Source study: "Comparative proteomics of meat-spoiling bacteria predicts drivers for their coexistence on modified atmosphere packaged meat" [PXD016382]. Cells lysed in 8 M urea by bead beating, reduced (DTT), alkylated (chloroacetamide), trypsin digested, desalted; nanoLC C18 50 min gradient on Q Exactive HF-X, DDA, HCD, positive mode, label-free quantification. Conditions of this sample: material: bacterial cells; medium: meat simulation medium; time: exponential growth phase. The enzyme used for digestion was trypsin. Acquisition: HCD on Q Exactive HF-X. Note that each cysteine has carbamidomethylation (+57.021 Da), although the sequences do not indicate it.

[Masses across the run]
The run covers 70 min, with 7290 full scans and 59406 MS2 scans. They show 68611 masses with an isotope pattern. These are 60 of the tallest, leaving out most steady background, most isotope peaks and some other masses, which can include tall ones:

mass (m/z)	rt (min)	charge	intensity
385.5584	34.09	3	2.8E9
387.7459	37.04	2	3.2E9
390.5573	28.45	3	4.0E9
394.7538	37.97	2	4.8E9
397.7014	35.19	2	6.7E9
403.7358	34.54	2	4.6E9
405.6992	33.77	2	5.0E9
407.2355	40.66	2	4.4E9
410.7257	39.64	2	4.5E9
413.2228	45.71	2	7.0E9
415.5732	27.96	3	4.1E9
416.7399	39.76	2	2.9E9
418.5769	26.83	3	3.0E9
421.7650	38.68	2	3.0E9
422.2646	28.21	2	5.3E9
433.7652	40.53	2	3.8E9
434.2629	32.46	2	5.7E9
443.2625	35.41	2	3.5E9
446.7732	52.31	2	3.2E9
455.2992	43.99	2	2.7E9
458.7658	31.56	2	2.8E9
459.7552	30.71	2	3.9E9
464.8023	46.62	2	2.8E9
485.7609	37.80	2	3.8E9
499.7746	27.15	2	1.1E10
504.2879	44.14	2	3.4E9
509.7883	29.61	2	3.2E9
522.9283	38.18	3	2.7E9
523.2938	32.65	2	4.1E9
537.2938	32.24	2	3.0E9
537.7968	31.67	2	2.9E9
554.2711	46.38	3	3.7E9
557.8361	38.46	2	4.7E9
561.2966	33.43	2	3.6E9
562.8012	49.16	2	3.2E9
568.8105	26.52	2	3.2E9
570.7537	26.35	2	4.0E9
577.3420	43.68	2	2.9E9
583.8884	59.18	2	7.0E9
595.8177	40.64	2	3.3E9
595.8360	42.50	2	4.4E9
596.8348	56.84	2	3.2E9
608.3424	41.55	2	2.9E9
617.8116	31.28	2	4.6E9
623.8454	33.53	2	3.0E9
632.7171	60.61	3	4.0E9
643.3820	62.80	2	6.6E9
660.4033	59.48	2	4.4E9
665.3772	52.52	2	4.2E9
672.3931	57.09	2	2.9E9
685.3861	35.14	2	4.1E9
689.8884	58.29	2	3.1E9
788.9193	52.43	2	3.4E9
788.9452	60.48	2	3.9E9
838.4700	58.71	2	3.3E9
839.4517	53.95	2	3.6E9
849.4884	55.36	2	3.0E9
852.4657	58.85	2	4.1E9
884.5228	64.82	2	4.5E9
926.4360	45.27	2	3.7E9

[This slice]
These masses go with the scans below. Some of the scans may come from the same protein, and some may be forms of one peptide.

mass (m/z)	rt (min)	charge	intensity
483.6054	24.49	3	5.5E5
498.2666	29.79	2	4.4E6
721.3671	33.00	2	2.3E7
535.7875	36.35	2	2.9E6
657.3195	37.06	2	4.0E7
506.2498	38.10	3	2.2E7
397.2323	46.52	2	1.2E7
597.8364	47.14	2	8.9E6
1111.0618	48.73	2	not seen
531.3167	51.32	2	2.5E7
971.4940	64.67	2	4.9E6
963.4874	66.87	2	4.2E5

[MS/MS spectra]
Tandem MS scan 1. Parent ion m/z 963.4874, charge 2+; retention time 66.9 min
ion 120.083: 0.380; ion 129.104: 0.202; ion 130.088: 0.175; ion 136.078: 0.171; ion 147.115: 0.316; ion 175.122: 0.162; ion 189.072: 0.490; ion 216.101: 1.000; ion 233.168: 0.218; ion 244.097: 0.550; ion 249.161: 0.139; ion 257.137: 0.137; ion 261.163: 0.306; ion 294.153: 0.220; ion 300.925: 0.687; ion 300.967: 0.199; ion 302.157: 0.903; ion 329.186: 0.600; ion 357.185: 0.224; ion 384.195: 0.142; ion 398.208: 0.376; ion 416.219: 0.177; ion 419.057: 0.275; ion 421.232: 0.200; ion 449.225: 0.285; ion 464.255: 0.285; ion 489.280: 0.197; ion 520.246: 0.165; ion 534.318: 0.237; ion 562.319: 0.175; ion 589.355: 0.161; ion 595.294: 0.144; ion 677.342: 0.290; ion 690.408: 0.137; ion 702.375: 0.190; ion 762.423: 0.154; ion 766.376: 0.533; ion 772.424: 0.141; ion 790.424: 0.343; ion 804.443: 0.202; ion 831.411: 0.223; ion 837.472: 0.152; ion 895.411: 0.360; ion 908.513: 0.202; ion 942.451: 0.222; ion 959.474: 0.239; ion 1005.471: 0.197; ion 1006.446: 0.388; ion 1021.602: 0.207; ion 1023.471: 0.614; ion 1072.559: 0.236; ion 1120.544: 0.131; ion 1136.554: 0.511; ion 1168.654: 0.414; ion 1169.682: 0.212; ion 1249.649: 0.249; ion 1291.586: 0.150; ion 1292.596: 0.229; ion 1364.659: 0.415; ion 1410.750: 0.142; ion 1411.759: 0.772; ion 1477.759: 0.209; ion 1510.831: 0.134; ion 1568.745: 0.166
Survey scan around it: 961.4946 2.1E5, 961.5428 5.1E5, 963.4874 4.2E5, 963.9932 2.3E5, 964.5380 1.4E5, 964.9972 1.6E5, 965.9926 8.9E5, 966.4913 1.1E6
Peaks accounted for:
  147.115 y1 +K
  294.153 y2 +M(+15.99)
  464.255 y4 +GL
  595.294 y5 +M
  766.376 y7 +GN
  895.411 y8 +E
  1023.471 y9 +Q
  1136.554 y10 +I
  1249.649 y11 +L
  1364.659 y12 +D
  1477.759 y13 +L
  189.072 b2 +GM
  302.157 b3 +L
  449.225 b4 +F
  562.319 b5 +L
  677.342 b6 +D
  790.424 b7 +L
  129.104 y1-18
  130.088 y1-17
  831.411 y8-64
  959.474 y9-64
  1005.471 y9-18
  1006.446 y9-17
  1072.559 y10-64
  772.424 b7-18
  421.232 a4
  534.318 a5
  120.083 imm. F
Call: GMLFLDLIQEGNMGLM(+15.99)K (confidence 90%)
Protein: RNA polymerase sigma factor SigA (sigA, A0A1D2LHL7)

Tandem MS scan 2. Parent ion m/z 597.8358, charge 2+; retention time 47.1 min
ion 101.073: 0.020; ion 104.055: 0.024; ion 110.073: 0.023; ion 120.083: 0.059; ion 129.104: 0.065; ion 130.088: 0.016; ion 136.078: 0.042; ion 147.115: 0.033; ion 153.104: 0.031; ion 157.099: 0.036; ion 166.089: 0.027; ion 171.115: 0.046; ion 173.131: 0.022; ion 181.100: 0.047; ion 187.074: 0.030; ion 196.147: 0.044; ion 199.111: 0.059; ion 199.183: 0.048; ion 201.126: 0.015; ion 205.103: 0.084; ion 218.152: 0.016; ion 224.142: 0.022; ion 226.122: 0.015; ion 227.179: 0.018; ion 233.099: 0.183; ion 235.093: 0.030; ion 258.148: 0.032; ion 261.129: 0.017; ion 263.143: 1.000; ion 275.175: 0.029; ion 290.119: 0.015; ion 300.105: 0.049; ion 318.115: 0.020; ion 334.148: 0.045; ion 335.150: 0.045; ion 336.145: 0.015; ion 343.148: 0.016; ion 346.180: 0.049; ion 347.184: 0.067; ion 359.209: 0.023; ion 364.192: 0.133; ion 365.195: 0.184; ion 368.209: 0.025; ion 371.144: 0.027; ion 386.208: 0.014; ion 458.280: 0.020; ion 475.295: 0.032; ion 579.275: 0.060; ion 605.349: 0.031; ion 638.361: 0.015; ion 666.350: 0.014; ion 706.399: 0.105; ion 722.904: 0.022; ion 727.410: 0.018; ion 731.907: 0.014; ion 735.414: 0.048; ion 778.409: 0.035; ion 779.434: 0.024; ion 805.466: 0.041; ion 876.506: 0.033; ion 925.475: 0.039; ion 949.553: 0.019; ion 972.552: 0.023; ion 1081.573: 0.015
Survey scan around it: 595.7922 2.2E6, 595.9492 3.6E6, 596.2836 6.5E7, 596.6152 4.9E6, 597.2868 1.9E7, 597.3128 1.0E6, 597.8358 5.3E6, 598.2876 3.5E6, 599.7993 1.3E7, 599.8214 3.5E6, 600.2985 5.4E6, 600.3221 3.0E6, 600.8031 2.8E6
Peaks accounted for:
  147.115 y1 +K
  218.152 y2 +A
  275.175 y3 +G
  778.409 y8
  925.475 y9 +F
  1081.573 y11 +GV
  171.115 b2 +IG
  129.104 y1-18
  130.088 y1-17
  201.126 y2-17
  258.148 y3-17
  386.208 y4-18
  153.104 b2-18
  120.083 imm. F
Call: IGVFSSISEGAK (confidence 90%)
Protein: Phage tail tape measure protein (CNY62_01470, A0A1D2LT90)
Apparently also in the isolation window: EGMAVTFVSPR/2 at m/z 597.31, with b2 187.074, b3 318.115, y3 359.209, y4 458.280, y5 605.349, y6 706.399, y7 805.466, y8 876.506

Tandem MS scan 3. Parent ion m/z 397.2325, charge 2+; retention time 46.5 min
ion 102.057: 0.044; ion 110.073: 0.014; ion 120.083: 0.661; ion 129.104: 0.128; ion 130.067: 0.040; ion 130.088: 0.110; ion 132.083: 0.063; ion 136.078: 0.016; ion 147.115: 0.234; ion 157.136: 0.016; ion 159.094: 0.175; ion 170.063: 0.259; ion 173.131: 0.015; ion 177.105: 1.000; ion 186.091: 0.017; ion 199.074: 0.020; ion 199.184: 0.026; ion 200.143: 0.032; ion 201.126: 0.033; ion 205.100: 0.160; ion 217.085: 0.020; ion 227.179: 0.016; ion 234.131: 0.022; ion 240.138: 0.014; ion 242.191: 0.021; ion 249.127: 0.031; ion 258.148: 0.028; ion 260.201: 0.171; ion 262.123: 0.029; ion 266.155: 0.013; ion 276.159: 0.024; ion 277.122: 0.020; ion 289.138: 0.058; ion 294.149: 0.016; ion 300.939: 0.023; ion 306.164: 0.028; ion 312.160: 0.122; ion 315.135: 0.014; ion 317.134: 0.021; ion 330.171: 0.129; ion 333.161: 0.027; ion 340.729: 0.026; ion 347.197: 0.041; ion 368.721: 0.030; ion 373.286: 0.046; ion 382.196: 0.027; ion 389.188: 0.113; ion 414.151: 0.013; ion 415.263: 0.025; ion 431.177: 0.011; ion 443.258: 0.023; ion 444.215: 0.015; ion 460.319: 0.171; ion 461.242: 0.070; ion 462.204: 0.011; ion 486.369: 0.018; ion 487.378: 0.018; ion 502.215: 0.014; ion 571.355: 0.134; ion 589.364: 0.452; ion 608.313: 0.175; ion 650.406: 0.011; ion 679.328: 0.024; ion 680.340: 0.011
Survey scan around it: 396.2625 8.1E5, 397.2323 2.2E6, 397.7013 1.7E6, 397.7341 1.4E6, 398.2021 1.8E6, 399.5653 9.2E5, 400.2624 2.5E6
Peaks accounted for:
  147.115 y1 +K
  260.201 y2 +I
  373.286 y3 +L
  460.319 y4 +S
  589.364 y5 +E
  368.721 y6^2+ +F
  205.100 b2 +GF
  129.104 y1-18
  130.088 y1-17
  242.191 y2-18
  571.355 y5-18
  177.105 a2
  173.131 int. SL-28
  199.074 int. ES-18
  199.184 int. LI-28
  201.126 int. SL
  217.085 int. ES
  227.179 int. LI
  249.127 int. FE-28
  277.122 int. FE
  312.160 int. ESL-18
  330.171 int. ESL
  443.258 int. ESLI
  102.057 imm. E
  120.083 imm. F
Call: GFESLIK (confidence 95%)
Protein: Gfo/Idh/MocA family oxidoreductase (CNY62_00460, A0A1D2KSX1)

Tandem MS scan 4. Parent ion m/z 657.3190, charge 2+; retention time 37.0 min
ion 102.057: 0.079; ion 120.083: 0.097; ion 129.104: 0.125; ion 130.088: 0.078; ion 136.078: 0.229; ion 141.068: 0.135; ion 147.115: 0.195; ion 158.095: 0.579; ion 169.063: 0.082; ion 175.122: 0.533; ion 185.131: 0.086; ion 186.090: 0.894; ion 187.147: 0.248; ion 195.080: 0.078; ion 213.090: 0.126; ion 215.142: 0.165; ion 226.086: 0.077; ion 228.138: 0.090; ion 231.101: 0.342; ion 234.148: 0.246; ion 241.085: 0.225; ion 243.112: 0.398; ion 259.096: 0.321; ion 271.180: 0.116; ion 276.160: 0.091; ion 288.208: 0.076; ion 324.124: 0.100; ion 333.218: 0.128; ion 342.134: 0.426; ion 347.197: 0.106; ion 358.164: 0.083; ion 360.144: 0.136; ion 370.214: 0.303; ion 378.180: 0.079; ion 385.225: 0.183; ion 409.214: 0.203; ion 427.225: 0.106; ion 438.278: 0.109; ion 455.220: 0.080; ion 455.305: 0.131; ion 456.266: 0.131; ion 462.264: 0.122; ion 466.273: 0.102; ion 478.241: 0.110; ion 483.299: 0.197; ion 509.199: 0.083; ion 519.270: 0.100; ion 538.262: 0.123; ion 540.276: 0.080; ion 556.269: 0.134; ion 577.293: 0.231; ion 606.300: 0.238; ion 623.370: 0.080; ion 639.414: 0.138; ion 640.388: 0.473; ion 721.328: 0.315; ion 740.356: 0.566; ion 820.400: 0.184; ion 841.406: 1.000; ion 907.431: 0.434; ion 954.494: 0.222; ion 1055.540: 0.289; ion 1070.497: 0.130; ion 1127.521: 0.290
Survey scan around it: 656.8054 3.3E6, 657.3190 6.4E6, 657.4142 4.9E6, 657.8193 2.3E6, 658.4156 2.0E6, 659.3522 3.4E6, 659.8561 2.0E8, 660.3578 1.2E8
Peaks accounted for:
  147.115 y1 +K
  234.148 y2 +S
  333.218 y3 +V
  462.264 y4 +E
  577.293 y5 +D
  740.356 y6 +Y
  841.406 y7 +T
  954.494 y8 +L
  1055.540 y9 +T
  259.096 b2 +EE
  360.144 b3 +T
  129.104 y1-18
  130.088 y1-17
  519.270 y9-18^2+
  241.085 b2-18
  342.134 b3-18
  455.220 b4-18
  556.269 b5-18
  102.057 a1
  231.101 a2
  509.199 int. TYDE
  136.078 imm. Y
Call: EETLTYDEVSK (confidence 99%)
Protein: RNA polymerase sigma factor SigA (sigA, A0A1D2LHL7)
Apparently also in the isolation window: NAGYSVDGAMAEK/2 at m/z 656.81, with b2 186.090, b3 243.112, y2 276.160, y3 347.197, y4 478.241, y6 606.300, y7 721.328, y8 820.400, y9 907.431, y10 1070.497, y11 1127.521

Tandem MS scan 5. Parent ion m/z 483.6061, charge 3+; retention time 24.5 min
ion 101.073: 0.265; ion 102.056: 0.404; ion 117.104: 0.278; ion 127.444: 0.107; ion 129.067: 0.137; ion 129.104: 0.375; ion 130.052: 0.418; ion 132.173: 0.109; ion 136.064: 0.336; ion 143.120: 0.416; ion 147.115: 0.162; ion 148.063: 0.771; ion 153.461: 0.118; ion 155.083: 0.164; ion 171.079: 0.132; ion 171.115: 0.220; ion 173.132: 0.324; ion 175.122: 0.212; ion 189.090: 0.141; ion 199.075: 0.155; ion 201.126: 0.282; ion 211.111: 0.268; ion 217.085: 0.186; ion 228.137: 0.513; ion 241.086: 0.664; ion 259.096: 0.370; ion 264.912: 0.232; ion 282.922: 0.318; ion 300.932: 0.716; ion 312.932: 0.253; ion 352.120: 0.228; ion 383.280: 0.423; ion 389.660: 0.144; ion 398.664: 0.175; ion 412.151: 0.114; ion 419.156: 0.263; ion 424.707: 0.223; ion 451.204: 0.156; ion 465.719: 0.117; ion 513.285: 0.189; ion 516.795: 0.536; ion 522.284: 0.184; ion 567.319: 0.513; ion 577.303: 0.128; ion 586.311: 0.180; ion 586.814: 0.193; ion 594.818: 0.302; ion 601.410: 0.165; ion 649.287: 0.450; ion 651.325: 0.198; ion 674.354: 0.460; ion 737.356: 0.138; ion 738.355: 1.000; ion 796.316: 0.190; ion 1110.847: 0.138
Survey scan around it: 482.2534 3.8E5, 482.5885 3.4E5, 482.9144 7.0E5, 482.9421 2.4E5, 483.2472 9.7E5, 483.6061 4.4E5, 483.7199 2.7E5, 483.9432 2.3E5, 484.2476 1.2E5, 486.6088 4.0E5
Peaks accounted for: none made
Call: unknown

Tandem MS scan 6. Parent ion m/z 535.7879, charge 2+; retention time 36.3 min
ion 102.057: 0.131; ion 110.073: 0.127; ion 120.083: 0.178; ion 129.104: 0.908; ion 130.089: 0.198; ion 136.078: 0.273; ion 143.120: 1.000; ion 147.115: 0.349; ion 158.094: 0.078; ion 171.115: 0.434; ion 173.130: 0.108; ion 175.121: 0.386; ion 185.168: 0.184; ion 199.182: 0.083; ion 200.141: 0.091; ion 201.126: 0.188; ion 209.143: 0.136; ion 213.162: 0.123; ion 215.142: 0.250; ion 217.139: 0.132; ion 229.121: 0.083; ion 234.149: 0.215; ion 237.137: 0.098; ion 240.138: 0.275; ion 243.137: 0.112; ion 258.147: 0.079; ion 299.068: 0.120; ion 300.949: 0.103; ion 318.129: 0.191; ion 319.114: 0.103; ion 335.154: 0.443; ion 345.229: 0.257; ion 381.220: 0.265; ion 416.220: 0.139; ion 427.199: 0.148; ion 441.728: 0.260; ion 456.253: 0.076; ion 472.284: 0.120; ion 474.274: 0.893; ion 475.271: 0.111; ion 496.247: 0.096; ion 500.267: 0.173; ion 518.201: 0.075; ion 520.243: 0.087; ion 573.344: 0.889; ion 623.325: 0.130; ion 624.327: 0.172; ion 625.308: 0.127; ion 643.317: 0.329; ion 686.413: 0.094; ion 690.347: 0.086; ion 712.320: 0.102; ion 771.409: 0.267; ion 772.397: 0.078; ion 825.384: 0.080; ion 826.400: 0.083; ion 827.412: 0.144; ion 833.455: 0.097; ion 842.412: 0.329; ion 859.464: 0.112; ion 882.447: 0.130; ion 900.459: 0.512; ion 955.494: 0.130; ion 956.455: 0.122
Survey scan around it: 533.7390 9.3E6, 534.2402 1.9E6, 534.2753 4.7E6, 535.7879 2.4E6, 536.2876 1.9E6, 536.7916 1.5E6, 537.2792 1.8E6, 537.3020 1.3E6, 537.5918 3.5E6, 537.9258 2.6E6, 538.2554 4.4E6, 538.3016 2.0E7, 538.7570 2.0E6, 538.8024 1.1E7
Peaks accounted for:
  147.115 y1 +K
  234.149 y2 +S
  381.220 y3 +F
  496.247 y4 +D
  643.317 y5 +F
  771.409 y6 +K
  900.459 y7 +E
  500.267 y8^2+ +V
  171.115 b2 +AV
  129.104 y1-18
  130.089 y1-17
  625.308 y5-18
  882.447 y7-18
  441.728 y7-18^2+
  143.120 a2
  102.057 imm. E
  120.083 imm. F
Call: AVEKFDFSK (confidence 99%)
Protein: RNA polymerase sigma factor SigA (sigA, A0A1D2LHL7)

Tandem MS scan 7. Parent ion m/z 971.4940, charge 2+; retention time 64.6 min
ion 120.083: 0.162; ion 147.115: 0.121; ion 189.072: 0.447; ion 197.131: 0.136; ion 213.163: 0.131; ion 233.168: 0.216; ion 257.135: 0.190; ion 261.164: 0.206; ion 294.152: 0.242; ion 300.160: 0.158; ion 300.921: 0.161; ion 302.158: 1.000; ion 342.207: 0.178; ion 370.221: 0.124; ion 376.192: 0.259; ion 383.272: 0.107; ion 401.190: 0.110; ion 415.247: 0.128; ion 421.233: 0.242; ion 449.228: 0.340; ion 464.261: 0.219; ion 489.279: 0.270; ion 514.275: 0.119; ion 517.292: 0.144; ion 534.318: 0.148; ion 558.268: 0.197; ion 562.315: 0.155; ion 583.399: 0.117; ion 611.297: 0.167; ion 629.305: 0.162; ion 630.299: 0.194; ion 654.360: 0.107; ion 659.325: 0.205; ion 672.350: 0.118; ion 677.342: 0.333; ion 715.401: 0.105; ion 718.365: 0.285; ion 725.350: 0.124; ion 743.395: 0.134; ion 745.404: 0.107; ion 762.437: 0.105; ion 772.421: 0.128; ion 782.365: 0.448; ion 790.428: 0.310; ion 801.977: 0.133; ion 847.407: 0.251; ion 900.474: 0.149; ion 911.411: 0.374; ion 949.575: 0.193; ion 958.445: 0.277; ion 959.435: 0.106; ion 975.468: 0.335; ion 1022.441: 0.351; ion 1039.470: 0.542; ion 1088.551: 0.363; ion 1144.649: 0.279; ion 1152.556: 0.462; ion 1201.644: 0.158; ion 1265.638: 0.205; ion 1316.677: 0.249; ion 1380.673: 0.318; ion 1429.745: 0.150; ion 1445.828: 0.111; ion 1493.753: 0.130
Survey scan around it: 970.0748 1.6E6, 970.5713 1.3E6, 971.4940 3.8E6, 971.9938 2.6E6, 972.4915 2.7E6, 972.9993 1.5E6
Against scan 1, the neutral mass is about 16.01 Da heavier. Shared peaks include scan 1's b3, b4, b5, b6, b7, y1, y2 and y4. Moved by the same mass: scan 1's y5 to 611.297, y8 to 911.411, y9 to 1039.470, y10 to 1152.556, y11 to 1265.638.
Peaks accounted for:
  147.115 y1 +K
  294.152 y2 +M(+15.99)
  464.261 y4 +GL
  611.297 y5 +M(+15.99)
  725.350 y6 +N
  782.365 y7 +G
  911.411 y8 +E
  1039.470 y9 +Q
  1152.556 y10 +I
  1265.638 y11 +L
  1380.673 y12 +D
  1493.753 y13 +L
  189.072 b2 +GM
  302.158 b3 +L
  449.228 b4 +F
  562.315 b5 +L
  677.342 b6 +D
  790.428 b7 +L
  718.365 y7-64
  847.407 y8-64
  975.468 y9-64
  1022.441 y9-17
  1088.551 y10-64
  1201.644 y11-64
  1316.677 y12-64
  659.325 b6-18
  772.421 b7-18
  421.233 a4
  534.318 a5
  762.437 a7
  233.168 int. LF-28
  261.164 int. LF
  342.207 int. LDL
  376.192 int. FLD
  489.279 int. LFLD
  120.083 imm. F
Call: GMLFLDLIQEGNM(+15.99)GLM(+15.99)K (confidence 99%)
Protein: RNA polymerase sigma factor SigA (sigA, A0A1D2LHL7)

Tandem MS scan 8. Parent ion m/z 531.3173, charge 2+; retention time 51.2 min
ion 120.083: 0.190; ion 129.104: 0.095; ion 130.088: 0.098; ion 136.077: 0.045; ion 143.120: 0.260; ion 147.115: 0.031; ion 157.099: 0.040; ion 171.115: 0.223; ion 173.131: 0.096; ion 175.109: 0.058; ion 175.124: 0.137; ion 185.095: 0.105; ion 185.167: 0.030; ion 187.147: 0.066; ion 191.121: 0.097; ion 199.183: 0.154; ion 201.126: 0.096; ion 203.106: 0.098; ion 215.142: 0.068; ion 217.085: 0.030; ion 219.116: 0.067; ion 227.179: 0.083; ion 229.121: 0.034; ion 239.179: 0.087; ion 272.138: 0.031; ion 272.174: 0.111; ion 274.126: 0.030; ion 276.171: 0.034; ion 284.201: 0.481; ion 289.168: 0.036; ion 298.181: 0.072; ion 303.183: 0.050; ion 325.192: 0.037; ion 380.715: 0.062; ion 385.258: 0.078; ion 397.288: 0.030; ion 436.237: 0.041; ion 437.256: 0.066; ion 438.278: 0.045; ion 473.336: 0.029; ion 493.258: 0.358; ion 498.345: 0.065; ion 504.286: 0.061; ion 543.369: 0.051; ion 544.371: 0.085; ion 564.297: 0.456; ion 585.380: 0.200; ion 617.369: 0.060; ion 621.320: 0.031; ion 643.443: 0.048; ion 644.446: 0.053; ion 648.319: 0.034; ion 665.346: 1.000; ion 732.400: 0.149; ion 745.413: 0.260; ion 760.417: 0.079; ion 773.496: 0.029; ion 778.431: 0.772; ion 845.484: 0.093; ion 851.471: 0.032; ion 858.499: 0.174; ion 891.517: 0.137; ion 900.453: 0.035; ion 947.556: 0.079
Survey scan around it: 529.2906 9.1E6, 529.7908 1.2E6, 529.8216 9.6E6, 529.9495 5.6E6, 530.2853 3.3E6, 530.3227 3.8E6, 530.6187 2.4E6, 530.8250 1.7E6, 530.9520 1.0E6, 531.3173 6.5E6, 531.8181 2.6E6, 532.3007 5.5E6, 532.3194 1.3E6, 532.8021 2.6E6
Peaks accounted for:
  175.124 y1 +R
  289.168 y2 +N
  436.237 y3 +F
  493.258 y4 +G
  564.297 y5 +A
  665.346 y6 +T
  778.431 y7 +L
  891.517 y8 +I
  171.115 b2 +GL
  284.201 b3 +I
  397.288 b4 +L
  272.138 y2-17
  648.319 y6-17
  760.417 y7-18
  380.715 y7-18^2+
  437.256 y8-18^2+
  143.120 a2
  187.147 int. LT-28
  199.183 int. LI-28
  215.142 int. LT
  227.179 int. LI
  120.083 imm. F
Call: GLILTAGFNR (confidence 99%)
Protein: Gfo/Idh/MocA family oxidoreductase (CNY62_00460, A0A1D2KSX1)
Apparently also in the isolation window: AFIDIVETR/2 at m/z 532.30, with b2 219.116, y2 276.171, y4 504.286, y5 617.369, y6 732.400, y7 845.484

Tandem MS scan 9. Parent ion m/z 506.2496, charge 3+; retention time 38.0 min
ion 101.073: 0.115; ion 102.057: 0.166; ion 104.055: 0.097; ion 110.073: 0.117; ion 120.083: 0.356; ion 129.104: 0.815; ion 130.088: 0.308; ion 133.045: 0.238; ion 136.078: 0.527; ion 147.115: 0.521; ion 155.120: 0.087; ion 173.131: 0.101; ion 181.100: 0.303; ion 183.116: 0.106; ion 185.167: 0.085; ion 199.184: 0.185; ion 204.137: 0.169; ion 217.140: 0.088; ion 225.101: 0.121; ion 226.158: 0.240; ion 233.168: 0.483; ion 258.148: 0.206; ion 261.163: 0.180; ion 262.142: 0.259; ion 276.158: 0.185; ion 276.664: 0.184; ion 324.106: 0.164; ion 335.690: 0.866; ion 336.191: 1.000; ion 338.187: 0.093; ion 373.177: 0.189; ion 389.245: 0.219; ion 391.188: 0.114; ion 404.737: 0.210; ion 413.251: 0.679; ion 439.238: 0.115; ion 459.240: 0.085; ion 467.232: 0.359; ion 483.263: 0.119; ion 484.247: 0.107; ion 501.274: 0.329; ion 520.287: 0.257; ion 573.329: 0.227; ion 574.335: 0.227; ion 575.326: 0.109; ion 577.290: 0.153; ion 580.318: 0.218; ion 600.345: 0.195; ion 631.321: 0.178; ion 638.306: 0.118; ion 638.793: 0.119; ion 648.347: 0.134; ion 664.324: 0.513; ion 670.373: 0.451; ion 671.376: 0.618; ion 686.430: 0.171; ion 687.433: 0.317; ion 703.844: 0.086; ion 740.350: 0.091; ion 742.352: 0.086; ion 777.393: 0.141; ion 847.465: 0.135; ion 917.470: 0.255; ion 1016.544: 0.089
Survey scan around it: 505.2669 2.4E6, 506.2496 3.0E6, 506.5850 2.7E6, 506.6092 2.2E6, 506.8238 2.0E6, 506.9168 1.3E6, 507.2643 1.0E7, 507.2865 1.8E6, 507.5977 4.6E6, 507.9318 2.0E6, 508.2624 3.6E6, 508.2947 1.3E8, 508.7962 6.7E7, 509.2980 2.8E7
Peaks accounted for:
  147.115 y1 +K
  276.158 y2 +E
  389.245 y3 +L
  520.287 y4 +M
  648.347 y5 +Q
  777.393 y6 +E
  338.187 b3 +LSH
  467.232 b4 +E
  580.318 b5 +I
  740.350 b6 +C
  129.104 y1-18
  130.088 y1-17
  258.148 y2-18
  631.321 y5-17
  183.116 b2-18
  173.131 a2
  439.238 a4
  101.073 imm. Q
  102.057 imm. E
  104.055 imm. M
  110.073 imm. H
  133.045 imm. C(cam)
Call: LSHEICEQMLEK (confidence 99%)
Protein: Gfo/Idh/MocA family oxidoreductase (CNY62_00460, A0A1D2KSX1)

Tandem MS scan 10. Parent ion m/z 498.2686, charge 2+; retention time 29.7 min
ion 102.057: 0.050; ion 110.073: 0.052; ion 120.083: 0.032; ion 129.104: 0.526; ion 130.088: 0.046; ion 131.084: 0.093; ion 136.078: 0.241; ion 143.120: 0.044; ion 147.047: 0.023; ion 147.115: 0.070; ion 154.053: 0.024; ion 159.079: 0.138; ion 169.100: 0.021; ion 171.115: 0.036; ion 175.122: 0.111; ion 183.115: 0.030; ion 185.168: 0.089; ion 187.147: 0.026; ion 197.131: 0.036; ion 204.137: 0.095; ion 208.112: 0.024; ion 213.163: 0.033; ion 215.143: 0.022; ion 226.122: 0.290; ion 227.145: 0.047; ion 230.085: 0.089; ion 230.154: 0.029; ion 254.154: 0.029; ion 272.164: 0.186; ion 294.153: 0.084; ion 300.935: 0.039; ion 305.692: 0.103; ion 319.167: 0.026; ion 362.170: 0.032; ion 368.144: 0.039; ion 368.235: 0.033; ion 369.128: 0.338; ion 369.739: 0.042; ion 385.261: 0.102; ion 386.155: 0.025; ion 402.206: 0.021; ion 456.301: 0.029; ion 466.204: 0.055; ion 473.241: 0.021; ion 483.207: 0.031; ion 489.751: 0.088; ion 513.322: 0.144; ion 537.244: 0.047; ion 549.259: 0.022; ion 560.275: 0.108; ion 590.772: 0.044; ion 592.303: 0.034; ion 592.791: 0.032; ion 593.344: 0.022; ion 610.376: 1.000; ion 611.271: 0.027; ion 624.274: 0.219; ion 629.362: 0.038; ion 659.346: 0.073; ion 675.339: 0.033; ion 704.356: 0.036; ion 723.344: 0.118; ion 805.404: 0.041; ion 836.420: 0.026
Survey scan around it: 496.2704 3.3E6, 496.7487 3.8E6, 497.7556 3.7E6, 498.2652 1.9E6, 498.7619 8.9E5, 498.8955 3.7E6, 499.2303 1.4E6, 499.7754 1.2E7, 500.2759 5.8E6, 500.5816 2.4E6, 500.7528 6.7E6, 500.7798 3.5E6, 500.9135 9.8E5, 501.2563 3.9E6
Peaks accounted for:
  175.122 y1 +R
  385.261 y3 +PL
  456.301 y4 +A
  513.322 y5 +G
  610.376 y6 +P
  305.692 y6^2+
  369.739 y7^2+ +K
  386.155 b3 +CN(-17.03)K
  483.207 b4 +P
  611.271 b6 +GA
  368.235 y3-17
  593.344 y6-17
  368.144 b3-18
  369.128 b3-17
  402.206 b8-18^2+
  489.751 parent-17^2+
  226.122 int. PGA
Call: CN(-17.03)KPGAPLR (confidence 90%)
Protein: Gfo/Idh/MocA family oxidoreductase (CNY62_00460, A0A1D2KSX1)

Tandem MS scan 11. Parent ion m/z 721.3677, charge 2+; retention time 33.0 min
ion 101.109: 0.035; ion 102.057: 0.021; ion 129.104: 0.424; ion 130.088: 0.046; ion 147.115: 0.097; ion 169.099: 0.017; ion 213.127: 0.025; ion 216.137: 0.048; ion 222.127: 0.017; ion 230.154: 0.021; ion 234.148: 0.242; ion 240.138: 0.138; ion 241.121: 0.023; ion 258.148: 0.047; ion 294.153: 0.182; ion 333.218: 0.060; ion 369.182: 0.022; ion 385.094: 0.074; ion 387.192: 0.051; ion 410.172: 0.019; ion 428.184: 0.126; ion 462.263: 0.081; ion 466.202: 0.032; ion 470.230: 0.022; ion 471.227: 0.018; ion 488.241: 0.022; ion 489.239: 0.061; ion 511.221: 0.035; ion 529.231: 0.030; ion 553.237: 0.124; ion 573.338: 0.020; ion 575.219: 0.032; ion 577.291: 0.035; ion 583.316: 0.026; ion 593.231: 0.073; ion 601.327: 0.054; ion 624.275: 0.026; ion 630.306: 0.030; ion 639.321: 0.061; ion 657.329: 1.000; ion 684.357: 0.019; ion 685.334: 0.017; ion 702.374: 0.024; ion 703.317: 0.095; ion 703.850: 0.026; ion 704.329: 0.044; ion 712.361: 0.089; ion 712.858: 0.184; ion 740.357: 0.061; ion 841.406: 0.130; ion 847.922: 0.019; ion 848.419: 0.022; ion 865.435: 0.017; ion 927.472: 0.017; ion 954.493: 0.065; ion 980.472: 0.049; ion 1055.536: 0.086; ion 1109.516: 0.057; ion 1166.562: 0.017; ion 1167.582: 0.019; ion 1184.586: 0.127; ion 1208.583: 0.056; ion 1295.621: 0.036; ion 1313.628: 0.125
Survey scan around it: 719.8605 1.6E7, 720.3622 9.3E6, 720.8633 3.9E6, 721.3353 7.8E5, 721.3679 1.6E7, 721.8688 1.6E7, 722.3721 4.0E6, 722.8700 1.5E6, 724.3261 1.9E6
Relative to scan 4, the neutral mass is about 128.10 Da heavier. Recurring here: that scan's y2, y3, y4, y5, y6, y7, y8 and y9. Moved by the same mass: that scan's b2 to 387.192 (b3 here), b3 to 488.241 (b4 here).
Peaks accounted for:
  147.115 y1 +K
  234.148 y2 +S
  333.218 y3 +V
  462.263 y4 +E
  577.291 y5 +D
  740.357 y6 +Y
  841.406 y7 +T
  954.493 y8 +L
  1055.536 y9 +T
  1184.586 y10 +E
  1313.628 y11 +E
  258.148 b2 +KE
  387.192 b3 +E
  488.241 b4 +T
  601.327 b5 +L
  702.374 b6 +T
  865.435 b7 +Y
  980.472 b8 +D
  1109.516 b9 +E
  1208.583 b10 +V
  1295.621 b11 +S
  129.104 y1-18
  130.088 y1-17
  216.137 y2-18
  1166.562 y10-18
  240.138 b2-18
  241.121 b2-17
  369.182 b3-18
  470.230 b4-18
  583.316 b5-18
  848.419 b7-17
  101.109 a1
  230.154 a2
  712.361 parent-18^2+
  712.858 parent-17^2+
  102.057 imm. E
Call: KEETLTYDEVSK (confidence 99%)
Protein: RNA polymerase sigma factor SigA (sigA, A0A1D2LHL7)

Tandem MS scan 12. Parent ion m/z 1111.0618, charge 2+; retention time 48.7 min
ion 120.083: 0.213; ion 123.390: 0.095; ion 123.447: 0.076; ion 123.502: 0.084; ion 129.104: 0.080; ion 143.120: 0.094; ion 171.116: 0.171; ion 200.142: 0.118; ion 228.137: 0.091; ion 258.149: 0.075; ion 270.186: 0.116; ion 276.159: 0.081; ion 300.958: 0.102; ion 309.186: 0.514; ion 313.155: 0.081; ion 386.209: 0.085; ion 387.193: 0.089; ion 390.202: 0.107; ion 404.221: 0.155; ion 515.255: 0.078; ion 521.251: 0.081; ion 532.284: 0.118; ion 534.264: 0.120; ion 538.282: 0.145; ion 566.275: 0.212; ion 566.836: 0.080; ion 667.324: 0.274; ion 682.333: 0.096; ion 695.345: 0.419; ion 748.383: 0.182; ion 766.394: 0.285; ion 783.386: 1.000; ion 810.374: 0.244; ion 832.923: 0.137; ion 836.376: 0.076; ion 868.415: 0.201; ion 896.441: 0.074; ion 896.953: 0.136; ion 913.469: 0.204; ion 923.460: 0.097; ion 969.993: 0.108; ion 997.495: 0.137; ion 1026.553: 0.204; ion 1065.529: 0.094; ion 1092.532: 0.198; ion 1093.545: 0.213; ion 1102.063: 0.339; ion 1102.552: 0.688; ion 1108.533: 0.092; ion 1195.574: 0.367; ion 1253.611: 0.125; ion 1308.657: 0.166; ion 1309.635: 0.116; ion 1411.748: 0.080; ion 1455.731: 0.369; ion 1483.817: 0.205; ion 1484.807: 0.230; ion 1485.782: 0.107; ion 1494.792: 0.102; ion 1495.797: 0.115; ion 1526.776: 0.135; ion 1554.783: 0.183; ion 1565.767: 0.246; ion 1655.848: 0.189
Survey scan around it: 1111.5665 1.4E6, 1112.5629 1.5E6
Peaks accounted for:
  276.159 y2 +EK
  404.221 y3 +Q
  532.284 y4 +Q
  695.345 y5 +Y
  810.374 y6 +D
  923.460 y7 +L
  1108.533 y9 +NA
  1195.574 y10 +S
  1308.657 y11 +L
  1455.731 y12 +F
  1655.848 y14 +TV
  896.953 y15^2+ +H
  997.495 y17^2+ +SN
  228.137 b2 +NL
  566.275 b5 +SNH
  667.324 b6 +T
  766.394 b7 +V
  913.469 b8 +F
  1026.553 b9 +L
  1411.748 b13
  1526.776 b14 +D
  129.104 y1-18
  258.149 y2-18
  386.209 y3-18
  387.193 y3-17
  515.255 y4-17
  748.383 b7-18
  896.441 b8-17
  200.142 a2
  538.282 a5
  1102.063 parent-18^2+
  1102.552 parent-17^2+
  120.083 imm. F
Call: NLSNHTVFLSNALDYQQEK (confidence 99%)
Protein: Uncharacterized protein (BTBSAS_260012, A0A1D2KWW3)

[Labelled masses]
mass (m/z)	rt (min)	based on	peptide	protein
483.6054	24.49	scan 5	unassigned	-
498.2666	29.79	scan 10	CN(-17.03)KPGAPLR	Gfo/Idh/MocA family oxidoreductase (A0A1D2KSX1)
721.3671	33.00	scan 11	KEETLTYDEVSK	sigA
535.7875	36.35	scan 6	AVEKFDFSK	sigA
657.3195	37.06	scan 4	EETLTYDEVSK	sigA
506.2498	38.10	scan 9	LSHEICEQMLEK	Gfo/Idh/MocA family oxidoreductase (A0A1D2KSX1)
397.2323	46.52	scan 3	GFESLIK	Gfo/Idh/MocA family oxidoreductase (A0A1D2KSX1)
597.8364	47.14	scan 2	IGVFSSISEGAK	Phage tail tape measure protein (A0A1D2LT90)
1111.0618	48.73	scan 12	NLSNHTVFLSNALDYQQEK	Uncharacterized protein (A0A1D2KWW3)
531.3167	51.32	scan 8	GLILTAGFNR	Gfo/Idh/MocA family oxidoreductase (A0A1D2KSX1)
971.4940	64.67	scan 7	GMLFLDLIQEGNM(+15.99)GLM(+15.99)K	sigA
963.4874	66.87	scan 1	GMLFLDLIQEGNMGLM(+15.99)K	sigA

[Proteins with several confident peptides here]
- Scans 1, 4, 6, 7 and 11: 4 peptides of RNA polymerase sigma factor SigA (sigA, A0A1D2LHL7). These scans cover residues 25-36 and 148-173 of its 362 residues.
- Scans 3, 8, 9 and 10: 4 peptides of Gfo/Idh/MocA family oxidoreductase (CNY62_00460, A0A1D2KSX1). These scans cover residues 114-123, 148-156, 262-268 and 288-299 of its 303 residues.